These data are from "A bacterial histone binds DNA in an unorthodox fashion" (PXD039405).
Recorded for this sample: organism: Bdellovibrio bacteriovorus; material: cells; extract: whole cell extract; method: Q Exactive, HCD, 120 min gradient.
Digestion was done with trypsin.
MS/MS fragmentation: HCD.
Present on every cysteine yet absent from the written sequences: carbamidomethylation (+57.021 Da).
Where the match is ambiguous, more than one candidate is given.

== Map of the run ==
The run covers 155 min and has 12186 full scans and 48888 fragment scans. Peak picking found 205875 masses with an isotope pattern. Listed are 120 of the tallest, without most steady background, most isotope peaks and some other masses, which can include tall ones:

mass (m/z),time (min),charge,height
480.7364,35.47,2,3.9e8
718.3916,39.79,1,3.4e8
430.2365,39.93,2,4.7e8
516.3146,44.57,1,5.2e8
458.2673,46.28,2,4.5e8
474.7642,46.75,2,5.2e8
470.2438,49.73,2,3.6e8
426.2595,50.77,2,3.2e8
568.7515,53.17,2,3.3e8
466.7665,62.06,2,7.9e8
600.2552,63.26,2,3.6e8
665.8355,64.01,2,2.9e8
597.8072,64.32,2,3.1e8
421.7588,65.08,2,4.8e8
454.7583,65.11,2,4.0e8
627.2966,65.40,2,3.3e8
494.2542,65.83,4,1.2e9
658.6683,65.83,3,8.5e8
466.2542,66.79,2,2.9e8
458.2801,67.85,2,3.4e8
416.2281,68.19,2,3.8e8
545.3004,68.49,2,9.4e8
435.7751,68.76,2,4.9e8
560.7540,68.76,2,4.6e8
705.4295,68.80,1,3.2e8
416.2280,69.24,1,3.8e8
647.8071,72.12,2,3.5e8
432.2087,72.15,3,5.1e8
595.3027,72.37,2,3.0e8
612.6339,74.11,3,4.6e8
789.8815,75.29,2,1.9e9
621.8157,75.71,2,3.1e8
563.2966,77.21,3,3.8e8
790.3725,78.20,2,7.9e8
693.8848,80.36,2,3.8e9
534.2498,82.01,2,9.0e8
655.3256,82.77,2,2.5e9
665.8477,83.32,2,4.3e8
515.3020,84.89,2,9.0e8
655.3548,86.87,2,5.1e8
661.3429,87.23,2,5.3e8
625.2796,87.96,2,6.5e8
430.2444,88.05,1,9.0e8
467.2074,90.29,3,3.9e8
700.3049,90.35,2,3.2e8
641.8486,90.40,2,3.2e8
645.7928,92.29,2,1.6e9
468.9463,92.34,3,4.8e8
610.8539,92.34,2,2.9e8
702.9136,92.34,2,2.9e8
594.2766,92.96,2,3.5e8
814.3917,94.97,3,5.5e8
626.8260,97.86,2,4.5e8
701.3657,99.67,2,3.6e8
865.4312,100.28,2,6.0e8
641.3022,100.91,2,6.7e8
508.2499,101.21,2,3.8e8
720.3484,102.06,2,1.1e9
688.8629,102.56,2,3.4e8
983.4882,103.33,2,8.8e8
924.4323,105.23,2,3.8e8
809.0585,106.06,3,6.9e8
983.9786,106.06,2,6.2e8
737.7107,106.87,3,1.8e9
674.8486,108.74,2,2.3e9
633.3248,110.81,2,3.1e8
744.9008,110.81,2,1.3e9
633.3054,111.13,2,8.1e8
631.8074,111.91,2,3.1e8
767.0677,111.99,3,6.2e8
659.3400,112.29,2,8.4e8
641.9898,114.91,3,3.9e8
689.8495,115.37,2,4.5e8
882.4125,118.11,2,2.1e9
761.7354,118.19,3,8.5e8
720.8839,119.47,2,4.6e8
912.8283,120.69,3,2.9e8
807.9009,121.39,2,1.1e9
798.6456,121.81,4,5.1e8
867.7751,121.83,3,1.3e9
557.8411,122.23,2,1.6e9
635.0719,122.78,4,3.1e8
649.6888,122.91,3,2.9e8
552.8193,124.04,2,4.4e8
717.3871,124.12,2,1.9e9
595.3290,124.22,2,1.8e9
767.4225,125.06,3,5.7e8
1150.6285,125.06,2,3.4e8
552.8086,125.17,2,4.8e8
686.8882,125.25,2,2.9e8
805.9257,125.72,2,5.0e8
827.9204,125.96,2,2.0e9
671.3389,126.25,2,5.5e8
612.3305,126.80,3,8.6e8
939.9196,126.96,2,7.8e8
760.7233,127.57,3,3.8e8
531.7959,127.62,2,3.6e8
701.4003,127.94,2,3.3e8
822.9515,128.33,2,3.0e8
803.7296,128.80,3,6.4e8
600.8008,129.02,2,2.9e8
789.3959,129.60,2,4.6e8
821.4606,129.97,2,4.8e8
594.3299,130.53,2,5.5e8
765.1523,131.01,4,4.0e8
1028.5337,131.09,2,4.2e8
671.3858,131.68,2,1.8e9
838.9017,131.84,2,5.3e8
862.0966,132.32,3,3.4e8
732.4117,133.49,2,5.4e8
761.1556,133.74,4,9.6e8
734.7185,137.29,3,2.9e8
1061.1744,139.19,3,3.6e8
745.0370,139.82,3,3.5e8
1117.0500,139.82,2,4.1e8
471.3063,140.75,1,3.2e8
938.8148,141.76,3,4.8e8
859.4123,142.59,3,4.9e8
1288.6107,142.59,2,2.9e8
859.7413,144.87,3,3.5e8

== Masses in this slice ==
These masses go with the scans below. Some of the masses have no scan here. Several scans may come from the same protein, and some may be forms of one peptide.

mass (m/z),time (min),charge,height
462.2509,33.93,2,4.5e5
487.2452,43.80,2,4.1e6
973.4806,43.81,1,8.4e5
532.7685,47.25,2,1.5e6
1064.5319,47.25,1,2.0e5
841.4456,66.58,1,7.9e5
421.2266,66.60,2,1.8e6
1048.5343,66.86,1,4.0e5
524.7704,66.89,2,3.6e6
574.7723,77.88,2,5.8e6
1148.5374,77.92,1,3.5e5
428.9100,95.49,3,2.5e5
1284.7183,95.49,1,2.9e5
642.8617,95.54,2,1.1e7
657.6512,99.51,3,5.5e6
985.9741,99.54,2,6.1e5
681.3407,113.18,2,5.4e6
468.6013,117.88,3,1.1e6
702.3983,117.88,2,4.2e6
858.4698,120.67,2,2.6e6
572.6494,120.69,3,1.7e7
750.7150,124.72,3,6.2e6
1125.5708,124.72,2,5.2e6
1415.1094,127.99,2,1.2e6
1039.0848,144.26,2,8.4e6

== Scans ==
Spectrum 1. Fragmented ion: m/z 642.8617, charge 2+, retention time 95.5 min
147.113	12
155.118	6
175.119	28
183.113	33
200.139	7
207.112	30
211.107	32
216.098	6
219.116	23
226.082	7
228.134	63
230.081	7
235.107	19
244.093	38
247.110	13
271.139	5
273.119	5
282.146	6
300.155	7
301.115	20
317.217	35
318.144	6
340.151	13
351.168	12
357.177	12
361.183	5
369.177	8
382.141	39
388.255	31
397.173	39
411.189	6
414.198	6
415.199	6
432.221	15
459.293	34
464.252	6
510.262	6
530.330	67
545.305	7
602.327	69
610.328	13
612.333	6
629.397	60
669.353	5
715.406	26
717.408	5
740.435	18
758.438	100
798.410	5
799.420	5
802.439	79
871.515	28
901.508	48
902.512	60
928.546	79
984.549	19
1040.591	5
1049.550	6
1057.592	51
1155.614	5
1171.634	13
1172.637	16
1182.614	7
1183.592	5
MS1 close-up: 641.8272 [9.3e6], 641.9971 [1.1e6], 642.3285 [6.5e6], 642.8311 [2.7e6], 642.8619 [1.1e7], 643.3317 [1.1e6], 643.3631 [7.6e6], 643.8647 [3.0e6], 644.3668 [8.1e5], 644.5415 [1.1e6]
Top hit: LNEGLEVAAAGLK
Assignment confidence: 99%
Marked peaks:
147.113: y1
200.139: a2
211.107: b2-NH3
216.098: internal-NE-CO
226.082: internal-NE-H2O
228.134: b2
244.093: internal-NE
271.139: internal-AAAG
282.146: internal-EGL-H2O
300.155: internal-EGL
301.115: internal-NEG
317.217: y3
340.151: b3-NH3
357.177: b3
388.255: y4
397.173: b4-NH3
414.198: b4
459.293: y5
510.262: b5-NH3
530.330: y6
629.397: y7
740.435: y8-H2O
758.438: y8
871.515: y9
928.546: y10
1057.592: y11
1171.634: y12
1172.637: y12 isotope
Likely also present: AYM[+15.9949]VSLGIAADR, 2+, precursor 641.83. Ions: y1 175.119, b2 235.107, y3 361.183, b3 382.141, y4 432.221, y5 545.305, y6 602.327, y7 715.406, y8 802.439, y9 901.508

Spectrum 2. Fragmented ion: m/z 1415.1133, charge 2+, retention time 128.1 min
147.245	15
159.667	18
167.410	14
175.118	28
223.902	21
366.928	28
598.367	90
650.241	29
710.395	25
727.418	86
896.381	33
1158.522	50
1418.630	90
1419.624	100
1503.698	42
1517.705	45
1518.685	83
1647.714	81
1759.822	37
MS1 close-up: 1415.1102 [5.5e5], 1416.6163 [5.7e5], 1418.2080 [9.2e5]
Top hit: GDYENAYEQLEVMENDSDEPLNVR
Assignment confidence: 90%
Marked peaks:
175.118: y1
598.367: y5
650.241: b6
710.395: y6-NH3
727.418: y6
1158.522: y10
1418.630: y12
1419.624: y12 isotope
1517.705: y13
1759.822: y15

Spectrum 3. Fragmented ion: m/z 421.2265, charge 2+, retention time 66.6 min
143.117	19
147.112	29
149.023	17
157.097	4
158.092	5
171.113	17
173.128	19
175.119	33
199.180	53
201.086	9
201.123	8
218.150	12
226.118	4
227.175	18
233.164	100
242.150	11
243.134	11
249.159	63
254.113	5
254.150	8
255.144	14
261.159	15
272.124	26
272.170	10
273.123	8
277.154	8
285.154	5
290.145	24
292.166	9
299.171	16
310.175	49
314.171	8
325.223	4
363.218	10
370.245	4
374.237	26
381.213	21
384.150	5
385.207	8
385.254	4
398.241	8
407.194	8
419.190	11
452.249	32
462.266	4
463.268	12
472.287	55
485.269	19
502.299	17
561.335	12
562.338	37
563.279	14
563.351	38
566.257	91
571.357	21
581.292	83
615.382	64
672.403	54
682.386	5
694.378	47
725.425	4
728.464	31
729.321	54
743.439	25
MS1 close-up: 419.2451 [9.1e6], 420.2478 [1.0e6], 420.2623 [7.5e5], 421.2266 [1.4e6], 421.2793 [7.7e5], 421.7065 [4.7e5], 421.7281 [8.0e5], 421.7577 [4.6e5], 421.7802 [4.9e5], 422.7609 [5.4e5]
Top hit: FLEAAYK
Assignment confidence: 99%
Marked peaks:
147.112: y1
233.164: a2
254.113: internal-EAA-H2O
261.159: b2
272.124: internal-EAA
292.166: y2-H2O
310.175: y2
314.171: internal-LEA
381.213: y3
385.207: internal-LEAA
452.249: y4
563.279: y5-H2O
581.292: y5
694.378: y6

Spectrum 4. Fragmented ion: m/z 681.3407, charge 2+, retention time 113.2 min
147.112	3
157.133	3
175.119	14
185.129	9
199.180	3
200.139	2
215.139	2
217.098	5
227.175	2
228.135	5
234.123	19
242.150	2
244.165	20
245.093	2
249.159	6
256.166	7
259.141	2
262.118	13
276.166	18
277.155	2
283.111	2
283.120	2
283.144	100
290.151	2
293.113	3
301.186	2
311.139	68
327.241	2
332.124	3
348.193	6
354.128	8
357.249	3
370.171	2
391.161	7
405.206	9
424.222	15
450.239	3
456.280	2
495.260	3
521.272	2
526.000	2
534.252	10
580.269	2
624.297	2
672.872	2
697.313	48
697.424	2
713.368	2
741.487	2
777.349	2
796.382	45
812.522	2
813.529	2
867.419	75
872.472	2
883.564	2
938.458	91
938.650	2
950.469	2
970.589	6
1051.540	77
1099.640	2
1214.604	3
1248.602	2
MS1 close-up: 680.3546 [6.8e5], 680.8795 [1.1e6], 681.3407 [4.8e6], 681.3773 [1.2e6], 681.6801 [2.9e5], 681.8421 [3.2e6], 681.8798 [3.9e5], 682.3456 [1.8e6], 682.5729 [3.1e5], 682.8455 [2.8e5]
Top hit: FYLAAVYEETR
Assignment confidence: 99%
Marked peaks:
157.133: internal-LA-CO
175.119: y1
185.129: internal-LA
242.150: internal-AAV
249.159: internal-YL-CO
256.166: internal-LAA
259.141: y2-NH3
276.166: y2
277.155: internal-YL
283.144: a2
293.113: internal-YE
311.139: b2
348.193: internal-YLA
405.206: y3
424.222: b3
495.260: b4
534.252: y4
697.313: y5
796.382: y6
867.419: y7
938.458: y8
1051.540: y9
1214.604: y10

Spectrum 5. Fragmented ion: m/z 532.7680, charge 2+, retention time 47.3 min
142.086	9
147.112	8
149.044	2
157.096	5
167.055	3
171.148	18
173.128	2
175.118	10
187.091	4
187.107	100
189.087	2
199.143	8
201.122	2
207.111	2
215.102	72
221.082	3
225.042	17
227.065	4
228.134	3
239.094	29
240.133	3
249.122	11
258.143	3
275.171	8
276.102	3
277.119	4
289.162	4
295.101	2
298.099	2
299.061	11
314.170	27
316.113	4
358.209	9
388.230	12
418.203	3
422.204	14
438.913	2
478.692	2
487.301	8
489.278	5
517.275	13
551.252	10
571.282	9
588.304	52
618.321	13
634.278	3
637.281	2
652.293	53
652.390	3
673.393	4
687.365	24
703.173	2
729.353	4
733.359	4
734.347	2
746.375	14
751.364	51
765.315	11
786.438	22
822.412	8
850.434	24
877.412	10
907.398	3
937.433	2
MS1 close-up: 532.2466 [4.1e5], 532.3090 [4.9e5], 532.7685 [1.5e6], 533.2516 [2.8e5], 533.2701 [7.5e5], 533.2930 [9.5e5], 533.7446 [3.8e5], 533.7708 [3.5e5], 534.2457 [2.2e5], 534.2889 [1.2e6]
Top hit: DVVVTEM[+15.9949]QK
Assignment confidence: 99%
Marked peaks:
147.112: y1
171.148: internal-VV-CO
173.128: internal-VT-CO
187.107: a2
199.143: internal-VV
201.122: internal-VT
215.102: b2
258.143: y2-NH3
275.171: y2
276.102: internal-M[+15.9949]Q
314.170: b3
358.209: y3-CH4SO
422.204: y3
551.252: y4
634.278: y5-H2O
652.293: y5
687.365: y6-CH4SO
733.359: y6-H2O
734.347: y6-NH3
751.364: y6
786.438: y7-CH4SO
850.434: y7

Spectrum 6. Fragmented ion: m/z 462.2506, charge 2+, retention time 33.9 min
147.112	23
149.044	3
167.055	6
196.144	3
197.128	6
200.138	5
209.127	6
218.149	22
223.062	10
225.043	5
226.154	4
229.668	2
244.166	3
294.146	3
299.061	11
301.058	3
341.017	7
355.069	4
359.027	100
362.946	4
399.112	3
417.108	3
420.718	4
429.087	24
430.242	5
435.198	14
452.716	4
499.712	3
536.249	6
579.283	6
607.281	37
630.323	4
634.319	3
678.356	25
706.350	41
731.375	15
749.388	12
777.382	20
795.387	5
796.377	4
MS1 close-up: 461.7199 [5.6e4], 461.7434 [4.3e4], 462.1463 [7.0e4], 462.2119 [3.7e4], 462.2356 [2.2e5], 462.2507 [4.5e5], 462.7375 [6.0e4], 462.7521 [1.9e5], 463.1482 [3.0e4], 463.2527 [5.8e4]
Top hit: RYDTAVAK
Assignment confidence: 99%
Marked peaks:
147.112: y1
200.138: y2-H2O
218.149: y2
435.198: b3
536.249: b4
579.283: a5
607.281: b5
678.356: a6
706.350: b6
749.388: a7
777.382: b7

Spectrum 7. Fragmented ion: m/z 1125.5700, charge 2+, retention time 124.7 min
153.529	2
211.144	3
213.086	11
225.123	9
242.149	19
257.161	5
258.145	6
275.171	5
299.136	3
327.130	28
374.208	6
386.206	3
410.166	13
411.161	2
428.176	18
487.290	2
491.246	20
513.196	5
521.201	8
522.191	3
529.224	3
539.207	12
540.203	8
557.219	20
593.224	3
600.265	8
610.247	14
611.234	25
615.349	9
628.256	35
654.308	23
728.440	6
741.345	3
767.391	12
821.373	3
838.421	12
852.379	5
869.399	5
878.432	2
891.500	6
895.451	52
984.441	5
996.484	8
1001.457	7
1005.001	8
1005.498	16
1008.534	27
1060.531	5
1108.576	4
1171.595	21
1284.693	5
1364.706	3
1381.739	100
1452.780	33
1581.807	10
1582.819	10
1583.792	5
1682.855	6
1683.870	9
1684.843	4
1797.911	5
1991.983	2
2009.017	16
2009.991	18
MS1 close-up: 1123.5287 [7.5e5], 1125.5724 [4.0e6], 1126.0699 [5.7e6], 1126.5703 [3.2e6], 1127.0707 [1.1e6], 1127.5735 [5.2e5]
Top hit: LQPDNTEAPLYIGALYSEQK
Assignment confidence: 99%
Marked peaks:
211.144: internal-PL
213.086: internal-PD
225.123: b2-NH3
242.149: b2
257.161: y2-H2O
258.145: y2-NH3
275.171: y2
327.130: internal-PDN
374.208: internal-PLY
386.206: y3-H2O
428.176: internal-PDNT
487.290: internal-PLYI
491.246: y4
557.219: internal-PDNTE
615.349: internal-PLYIGA
628.256: internal-PDNTEA
654.308: y5
767.391: y6
838.421: y7
852.379: b8-NH3
869.399: b8
878.432: y8-NH3
895.451: y8
996.484: y18-NH3++
1005.001: y18++
1005.498: y18++ isotope
1008.534: y9
1171.595: y10
1284.693: y11
1364.706: y12-NH3
1381.739: y12
1452.780: y13
1581.807: y14
1582.819: y14 isotope
1682.855: y15
1683.870: y15 isotope
1991.983: y18-NH3

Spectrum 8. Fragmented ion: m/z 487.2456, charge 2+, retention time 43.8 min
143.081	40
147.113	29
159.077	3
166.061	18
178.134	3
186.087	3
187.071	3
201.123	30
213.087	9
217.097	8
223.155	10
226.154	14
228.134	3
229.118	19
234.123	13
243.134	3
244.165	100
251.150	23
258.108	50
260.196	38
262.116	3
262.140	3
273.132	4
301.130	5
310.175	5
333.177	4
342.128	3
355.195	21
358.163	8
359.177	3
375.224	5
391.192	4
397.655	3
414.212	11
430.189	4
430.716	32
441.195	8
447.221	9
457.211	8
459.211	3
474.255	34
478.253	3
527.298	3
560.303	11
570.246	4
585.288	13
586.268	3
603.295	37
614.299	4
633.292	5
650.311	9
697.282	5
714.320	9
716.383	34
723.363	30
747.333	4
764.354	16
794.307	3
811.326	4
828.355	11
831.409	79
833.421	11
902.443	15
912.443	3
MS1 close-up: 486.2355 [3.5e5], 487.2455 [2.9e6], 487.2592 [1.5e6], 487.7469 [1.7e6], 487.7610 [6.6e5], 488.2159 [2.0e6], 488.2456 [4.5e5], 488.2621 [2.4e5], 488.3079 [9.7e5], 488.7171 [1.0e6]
Top hit: AADLETEPK
Assignment confidence: 99%
Marked peaks:
143.081: b2
147.113: y1
159.077: internal-AD-CO
187.071: internal-AD
226.154: y2-H2O
229.118: y4-NH3++
243.134: internal-LE
244.165: y2
258.108: b3
355.195: y3-H2O
358.163: internal-DLE
459.211: internal-DLET
474.255: y4
585.288: y5-H2O
586.268: y5-NH3
603.295: y5
716.383: y6
831.409: y7
902.443: y8
Likely also present: IHYLNADK, 2+, precursor 487.26. Ions: b2 251.150, y2 262.140, y3 333.177, b3 414.212, y4 447.221, b4 527.298, y5 560.303, y6 723.363

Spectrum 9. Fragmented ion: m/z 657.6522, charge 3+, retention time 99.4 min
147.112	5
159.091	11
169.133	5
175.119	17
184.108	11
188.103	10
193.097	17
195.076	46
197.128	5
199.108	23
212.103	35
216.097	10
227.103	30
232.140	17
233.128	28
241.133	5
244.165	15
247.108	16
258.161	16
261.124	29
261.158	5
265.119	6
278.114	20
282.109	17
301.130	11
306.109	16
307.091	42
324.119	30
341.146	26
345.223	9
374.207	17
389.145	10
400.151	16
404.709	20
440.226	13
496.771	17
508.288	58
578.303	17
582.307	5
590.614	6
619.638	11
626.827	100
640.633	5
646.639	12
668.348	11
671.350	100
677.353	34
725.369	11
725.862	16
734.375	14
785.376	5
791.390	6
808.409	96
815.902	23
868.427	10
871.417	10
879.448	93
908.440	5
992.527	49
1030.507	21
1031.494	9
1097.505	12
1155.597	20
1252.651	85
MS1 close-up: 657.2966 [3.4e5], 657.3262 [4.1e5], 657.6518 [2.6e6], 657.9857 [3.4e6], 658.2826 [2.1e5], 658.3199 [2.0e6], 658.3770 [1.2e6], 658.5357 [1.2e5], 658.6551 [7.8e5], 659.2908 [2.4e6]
Top hit: NPEYNTPYLAHYYIGR
Assignment confidence: 99%
Marked peaks:
175.119: y1
184.108: a2
188.103: internal-NT-CO
195.076: b2-NH3
199.108: internal-TP
212.103: b2
216.097: internal-NT
227.103: internal-PE
232.140: y2
233.128: internal-PY-CO
261.124: internal-PY
278.114: internal-YN
301.130: internal-HY
324.119: b3-NH3
341.146: b3
345.223: y3
374.207: internal-PYL
404.709: y6++
440.226: y7++
496.771: y8++
508.288: y4
578.303: y9++
582.307: internal-PYLAH
619.638: y15+++
626.827: y10++
668.348: y11-H2O++
671.350: y5
677.353: y11++
725.369: y12-H2O++
725.862: y12-NH3++
734.375: y12++
791.390: y6-NH3
808.409: y6
815.902: y13++
871.417: y14-H2O++
879.448: y7
992.527: y8
1155.597: y9
1252.651: y10

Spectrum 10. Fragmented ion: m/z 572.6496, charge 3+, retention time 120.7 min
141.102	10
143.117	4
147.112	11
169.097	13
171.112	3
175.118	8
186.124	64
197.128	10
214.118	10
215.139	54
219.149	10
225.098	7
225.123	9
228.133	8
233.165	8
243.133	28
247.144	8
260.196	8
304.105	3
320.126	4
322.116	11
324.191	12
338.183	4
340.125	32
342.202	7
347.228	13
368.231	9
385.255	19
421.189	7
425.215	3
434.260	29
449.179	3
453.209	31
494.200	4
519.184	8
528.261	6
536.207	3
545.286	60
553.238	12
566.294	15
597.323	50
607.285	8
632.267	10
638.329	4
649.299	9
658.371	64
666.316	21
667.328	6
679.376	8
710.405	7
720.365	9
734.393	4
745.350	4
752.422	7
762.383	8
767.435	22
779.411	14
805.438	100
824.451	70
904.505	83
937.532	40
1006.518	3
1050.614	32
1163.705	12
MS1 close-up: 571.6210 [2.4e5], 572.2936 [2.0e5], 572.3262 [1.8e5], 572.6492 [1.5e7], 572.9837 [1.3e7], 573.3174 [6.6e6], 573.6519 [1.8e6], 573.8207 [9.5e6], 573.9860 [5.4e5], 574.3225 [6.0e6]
Top hit: NVDSHLLLGGLYSSLK
Assignment confidence: 99%
Marked peaks:
147.112: y1
186.124: a2
214.118: b2
228.133: internal-LGG
260.196: y2
322.116: internal-DSH-H2O
338.183: internal-SHL
340.125: internal-DSH
347.228: y3
434.260: y4
453.209: internal-DSHL
536.207: b5-NH3
553.238: b5
597.323: y5
649.299: b6-NH3
666.316: b6
710.405: y6
720.365: b14-NH3++
762.383: b7-NH3
767.435: y7
779.411: b7
824.451: y8
937.532: y9
1006.518: b10
1050.614: y10
1163.705: y11

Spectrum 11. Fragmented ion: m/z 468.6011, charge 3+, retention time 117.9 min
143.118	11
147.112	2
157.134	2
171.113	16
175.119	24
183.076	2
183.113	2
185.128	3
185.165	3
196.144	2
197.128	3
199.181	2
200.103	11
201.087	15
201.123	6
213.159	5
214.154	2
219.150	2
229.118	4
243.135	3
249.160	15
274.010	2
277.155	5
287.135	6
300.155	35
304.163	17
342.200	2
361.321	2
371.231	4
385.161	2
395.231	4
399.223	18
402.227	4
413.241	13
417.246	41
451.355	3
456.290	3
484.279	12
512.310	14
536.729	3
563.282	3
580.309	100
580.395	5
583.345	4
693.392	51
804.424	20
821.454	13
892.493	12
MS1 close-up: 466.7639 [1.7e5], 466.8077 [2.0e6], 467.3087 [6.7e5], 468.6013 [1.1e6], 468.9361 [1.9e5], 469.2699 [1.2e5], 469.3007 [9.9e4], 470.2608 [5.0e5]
Top hit: VAEVLAQIYIER
Assignment confidence: 99%
Marked peaks:
143.118: a2
157.134: internal-LA-CO
171.113: b2
175.119: y1
183.076: internal-AE-H2O
185.128: internal-LA
185.165: internal-VL-CO
200.103: internal-AQ
201.087: internal-AE
201.123: internal-EV-CO
213.159: internal-VL
229.118: internal-EV
243.135: internal-IE
249.160: internal-IY-CO
277.155: internal-IY
287.135: y2-NH3
300.155: b3
304.163: y2
342.200: internal-EVL
371.231: a4
399.223: b4
402.227: y6-H2O++
413.241: internal-AEVL
417.246: y3
512.310: b5
563.282: y4-NH3
580.309: y4
583.345: b6
693.392: y5
804.424: y6-NH3
821.454: y6
892.493: y7

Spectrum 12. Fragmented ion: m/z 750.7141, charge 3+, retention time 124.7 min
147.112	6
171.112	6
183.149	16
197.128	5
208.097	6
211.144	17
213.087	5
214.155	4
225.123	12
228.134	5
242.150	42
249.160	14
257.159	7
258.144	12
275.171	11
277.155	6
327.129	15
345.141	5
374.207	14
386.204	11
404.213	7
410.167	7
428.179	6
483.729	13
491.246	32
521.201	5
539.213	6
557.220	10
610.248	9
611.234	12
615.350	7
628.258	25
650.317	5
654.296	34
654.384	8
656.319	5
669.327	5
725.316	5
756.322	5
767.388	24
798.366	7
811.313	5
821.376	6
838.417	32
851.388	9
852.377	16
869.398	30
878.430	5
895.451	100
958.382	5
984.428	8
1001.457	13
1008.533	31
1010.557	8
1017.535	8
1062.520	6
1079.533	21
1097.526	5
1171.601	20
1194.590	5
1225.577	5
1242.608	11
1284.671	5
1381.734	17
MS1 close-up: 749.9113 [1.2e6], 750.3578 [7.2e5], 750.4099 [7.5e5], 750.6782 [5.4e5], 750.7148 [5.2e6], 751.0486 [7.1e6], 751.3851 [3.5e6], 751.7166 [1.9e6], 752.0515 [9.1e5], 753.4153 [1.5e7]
Same neutral mass as scan 7, at another charge and at about the same time. Recurring here: scan 7's y4, y6, y7, y8, y9, y10, y11 and y12.
Top hit: LQPDNTEAPLYIGALYSEQK
Assignment confidence: 99%
Marked peaks:
147.112: y1
171.112: internal-IG
183.149: internal-PL-CO
211.144: internal-PL
213.087: internal-PD
214.155: a2
225.123: b2-NH3
242.150: b2
249.160: internal-LY-CO
257.159: y2-H2O
258.144: y2-NH3
275.171: y2
277.155: internal-LY
327.129: internal-PDN
345.141: internal-NTE
374.207: internal-PLY
386.204: y3-H2O
404.213: y3
428.179: internal-PDNT
491.246: y4
557.220: internal-PDNTE
615.350: internal-PLYIGA
628.258: internal-PDNTEA
669.327: b6
767.388: y6
798.366: b7
838.417: y7
851.388: b8-H2O
852.377: b8-NH3
869.398: b8
878.430: y8-NH3
895.451: y8
1008.533: y9
1062.520: b10-NH3
1079.533: b10
1171.601: y10
1225.577: b11-NH3
1242.608: b11
1284.671: y11
1381.734: y12

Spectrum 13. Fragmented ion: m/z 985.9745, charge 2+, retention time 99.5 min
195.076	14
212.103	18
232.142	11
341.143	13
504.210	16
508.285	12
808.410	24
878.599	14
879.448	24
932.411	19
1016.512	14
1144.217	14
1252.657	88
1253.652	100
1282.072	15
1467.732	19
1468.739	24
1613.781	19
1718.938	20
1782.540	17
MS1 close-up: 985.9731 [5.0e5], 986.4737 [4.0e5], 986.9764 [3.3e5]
Same neutral mass as scan 9, at another charge and at about the same time. The peaks in common include that scan's b2, b3, y2, y4, y6, y7 and y10.
Top hit: NPEYNTPYLAHYYIGR
Assignment confidence: 99%
Marked peaks:
195.076: b2-NH3
212.103: b2
232.142: y2
341.143: b3
504.210: b4
508.285: y4
808.410: y6
879.448: y7
1252.657: y10
1253.652: y10 isotope
1467.732: y12
1468.739: y12 isotope
1613.781: y13-NH3

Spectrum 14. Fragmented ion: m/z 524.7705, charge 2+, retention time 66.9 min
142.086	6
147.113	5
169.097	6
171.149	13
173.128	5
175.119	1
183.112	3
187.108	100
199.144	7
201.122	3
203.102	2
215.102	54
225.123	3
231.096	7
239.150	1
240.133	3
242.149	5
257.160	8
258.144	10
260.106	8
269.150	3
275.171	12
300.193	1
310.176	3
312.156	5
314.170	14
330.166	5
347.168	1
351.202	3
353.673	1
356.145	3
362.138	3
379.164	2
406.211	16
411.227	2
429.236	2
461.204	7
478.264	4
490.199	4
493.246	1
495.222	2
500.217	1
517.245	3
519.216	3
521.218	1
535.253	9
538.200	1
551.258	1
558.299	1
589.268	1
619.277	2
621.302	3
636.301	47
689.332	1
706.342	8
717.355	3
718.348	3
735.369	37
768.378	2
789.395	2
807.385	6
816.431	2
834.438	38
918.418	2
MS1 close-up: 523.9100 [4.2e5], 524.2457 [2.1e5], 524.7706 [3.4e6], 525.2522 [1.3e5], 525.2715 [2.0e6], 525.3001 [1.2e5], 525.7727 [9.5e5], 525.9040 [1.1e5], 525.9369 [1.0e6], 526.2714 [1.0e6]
Compared with scan 5, this peptide measures about 16.00 Da lighter. Recurring here: that scan's b2, b3, y1 and y2. Moved by the same mass: that scan's y3 to 406.211, y4 to 535.253, y5 to 636.301, y6 to 735.369, y7 to 834.438.
Top hit: DVVVTEMQK
Assignment confidence: 99%
Marked peaks:
147.113: y1
171.149: internal-VV-CO
173.128: internal-VT-CO
183.112: internal-VT-H2O
187.108: a2
199.144: internal-VV
201.122: internal-VT
203.102: internal-TE-CO
215.102: b2
231.096: internal-TE
257.160: y2-H2O
258.144: y2-NH3
260.106: internal-MQ
275.171: y2
300.193: internal-VVT
312.156: internal-VTE-H2O
314.170: b3
330.166: internal-VTE
362.138: internal-TEM
406.211: y3
429.236: internal-VVTE
461.204: internal-VTEM
490.199: internal-TEMQ
517.245: y4-H2O
535.253: y4
619.277: y5-NH3
636.301: y5
717.355: y6-H2O
718.348: y6-NH3
735.369: y6
816.431: y7-H2O
834.438: y7

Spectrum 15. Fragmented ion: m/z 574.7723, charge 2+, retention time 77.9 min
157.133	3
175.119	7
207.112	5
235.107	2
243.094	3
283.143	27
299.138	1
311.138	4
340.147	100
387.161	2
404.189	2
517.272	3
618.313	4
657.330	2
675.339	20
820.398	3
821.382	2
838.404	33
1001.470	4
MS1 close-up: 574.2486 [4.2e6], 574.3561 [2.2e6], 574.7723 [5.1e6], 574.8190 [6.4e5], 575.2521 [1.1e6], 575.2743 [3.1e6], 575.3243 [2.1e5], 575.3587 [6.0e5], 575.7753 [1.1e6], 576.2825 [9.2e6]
Top hit: FYYGTINDR
Assignment confidence: 99%
Marked peaks:
175.119: y1
283.143: a2
311.138: b2
387.161: y3-NH3
404.189: y3
517.272: y4
657.330: y6-H2O
675.339: y6
820.398: y7-H2O
821.382: y7-NH3
838.404: y7
1001.470: y8

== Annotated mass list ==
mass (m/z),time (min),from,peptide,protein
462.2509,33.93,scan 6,RYDTAVAK,Uncharacterized protein (Q6MR73)
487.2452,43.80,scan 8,AADLETEPK,Uncharacterized protein (Q6MR73)
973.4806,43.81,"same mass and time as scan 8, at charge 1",AADLETEPK,Uncharacterized protein (Q6MR73)
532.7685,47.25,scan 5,DVVVTEM[+15.9949]QK,Uncharacterized protein (Q6MR73)
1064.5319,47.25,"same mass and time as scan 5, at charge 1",DVVVTEM[+15.9949]QK,Uncharacterized protein (Q6MR73)
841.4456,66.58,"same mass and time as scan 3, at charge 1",FLEAAYK,Uncharacterized protein (Q6MR73)
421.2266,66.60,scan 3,FLEAAYK,Uncharacterized protein (Q6MR73)
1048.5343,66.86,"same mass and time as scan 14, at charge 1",DVVVTEMQK,Uncharacterized protein (Q6MR73)
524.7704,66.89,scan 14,DVVVTEMQK,Uncharacterized protein (Q6MR73)
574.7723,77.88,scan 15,FYYGTINDR,Uncharacterized protein (Q6MR73)
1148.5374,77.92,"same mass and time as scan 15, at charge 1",FYYGTINDR,Uncharacterized protein (Q6MR73)
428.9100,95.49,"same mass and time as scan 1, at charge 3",LNEGLEVAAAGLK,Uncharacterized protein (Q6MR73)
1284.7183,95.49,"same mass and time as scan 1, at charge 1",LNEGLEVAAAGLK,Uncharacterized protein (Q6MR73)
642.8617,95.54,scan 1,LNEGLEVAAAGLK,Uncharacterized protein (Q6MR73)
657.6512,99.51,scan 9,NPEYNTPYLAHYYIGR,Uncharacterized protein (Q6MR73)
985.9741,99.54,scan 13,NPEYNTPYLAHYYIGR,Uncharacterized protein (Q6MR73)
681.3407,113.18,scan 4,FYLAAVYEETR,Uncharacterized protein (Q6MR73)
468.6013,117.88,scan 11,VAEVLAQIYIER,Uncharacterized protein (Q6MR73)
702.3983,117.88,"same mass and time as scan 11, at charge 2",VAEVLAQIYIER,Uncharacterized protein (Q6MR73)
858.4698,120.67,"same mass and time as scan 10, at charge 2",NVDSHLLLGGLYSSLK,Uncharacterized protein (Q6MR73)
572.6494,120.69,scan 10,NVDSHLLLGGLYSSLK,Uncharacterized protein (Q6MR73)
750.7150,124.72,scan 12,LQPDNTEAPLYIGALYSEQK,Uncharacterized protein (Q6MR73)
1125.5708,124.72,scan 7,LQPDNTEAPLYIGALYSEQK,Uncharacterized protein (Q6MR73)
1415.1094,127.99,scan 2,GDYENAYEQLEVMENDSDEPLNVR,Uncharacterized protein (Q6MR73)
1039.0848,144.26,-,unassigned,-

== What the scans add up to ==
- Scans 1, 2, 3, 4, 5, 6, 7, 8, 9, 10, 11, 12, 13, 14 and 15: 12 peptides of Uncharacterized protein (Bd0225, Q6MR73). These scans cover residues 140-155, 170-189, 204-219, 284-319, 331-338, 354-364, 400-412, 456-464, 469-477, 543-549 and 581-589 of its 627 residues.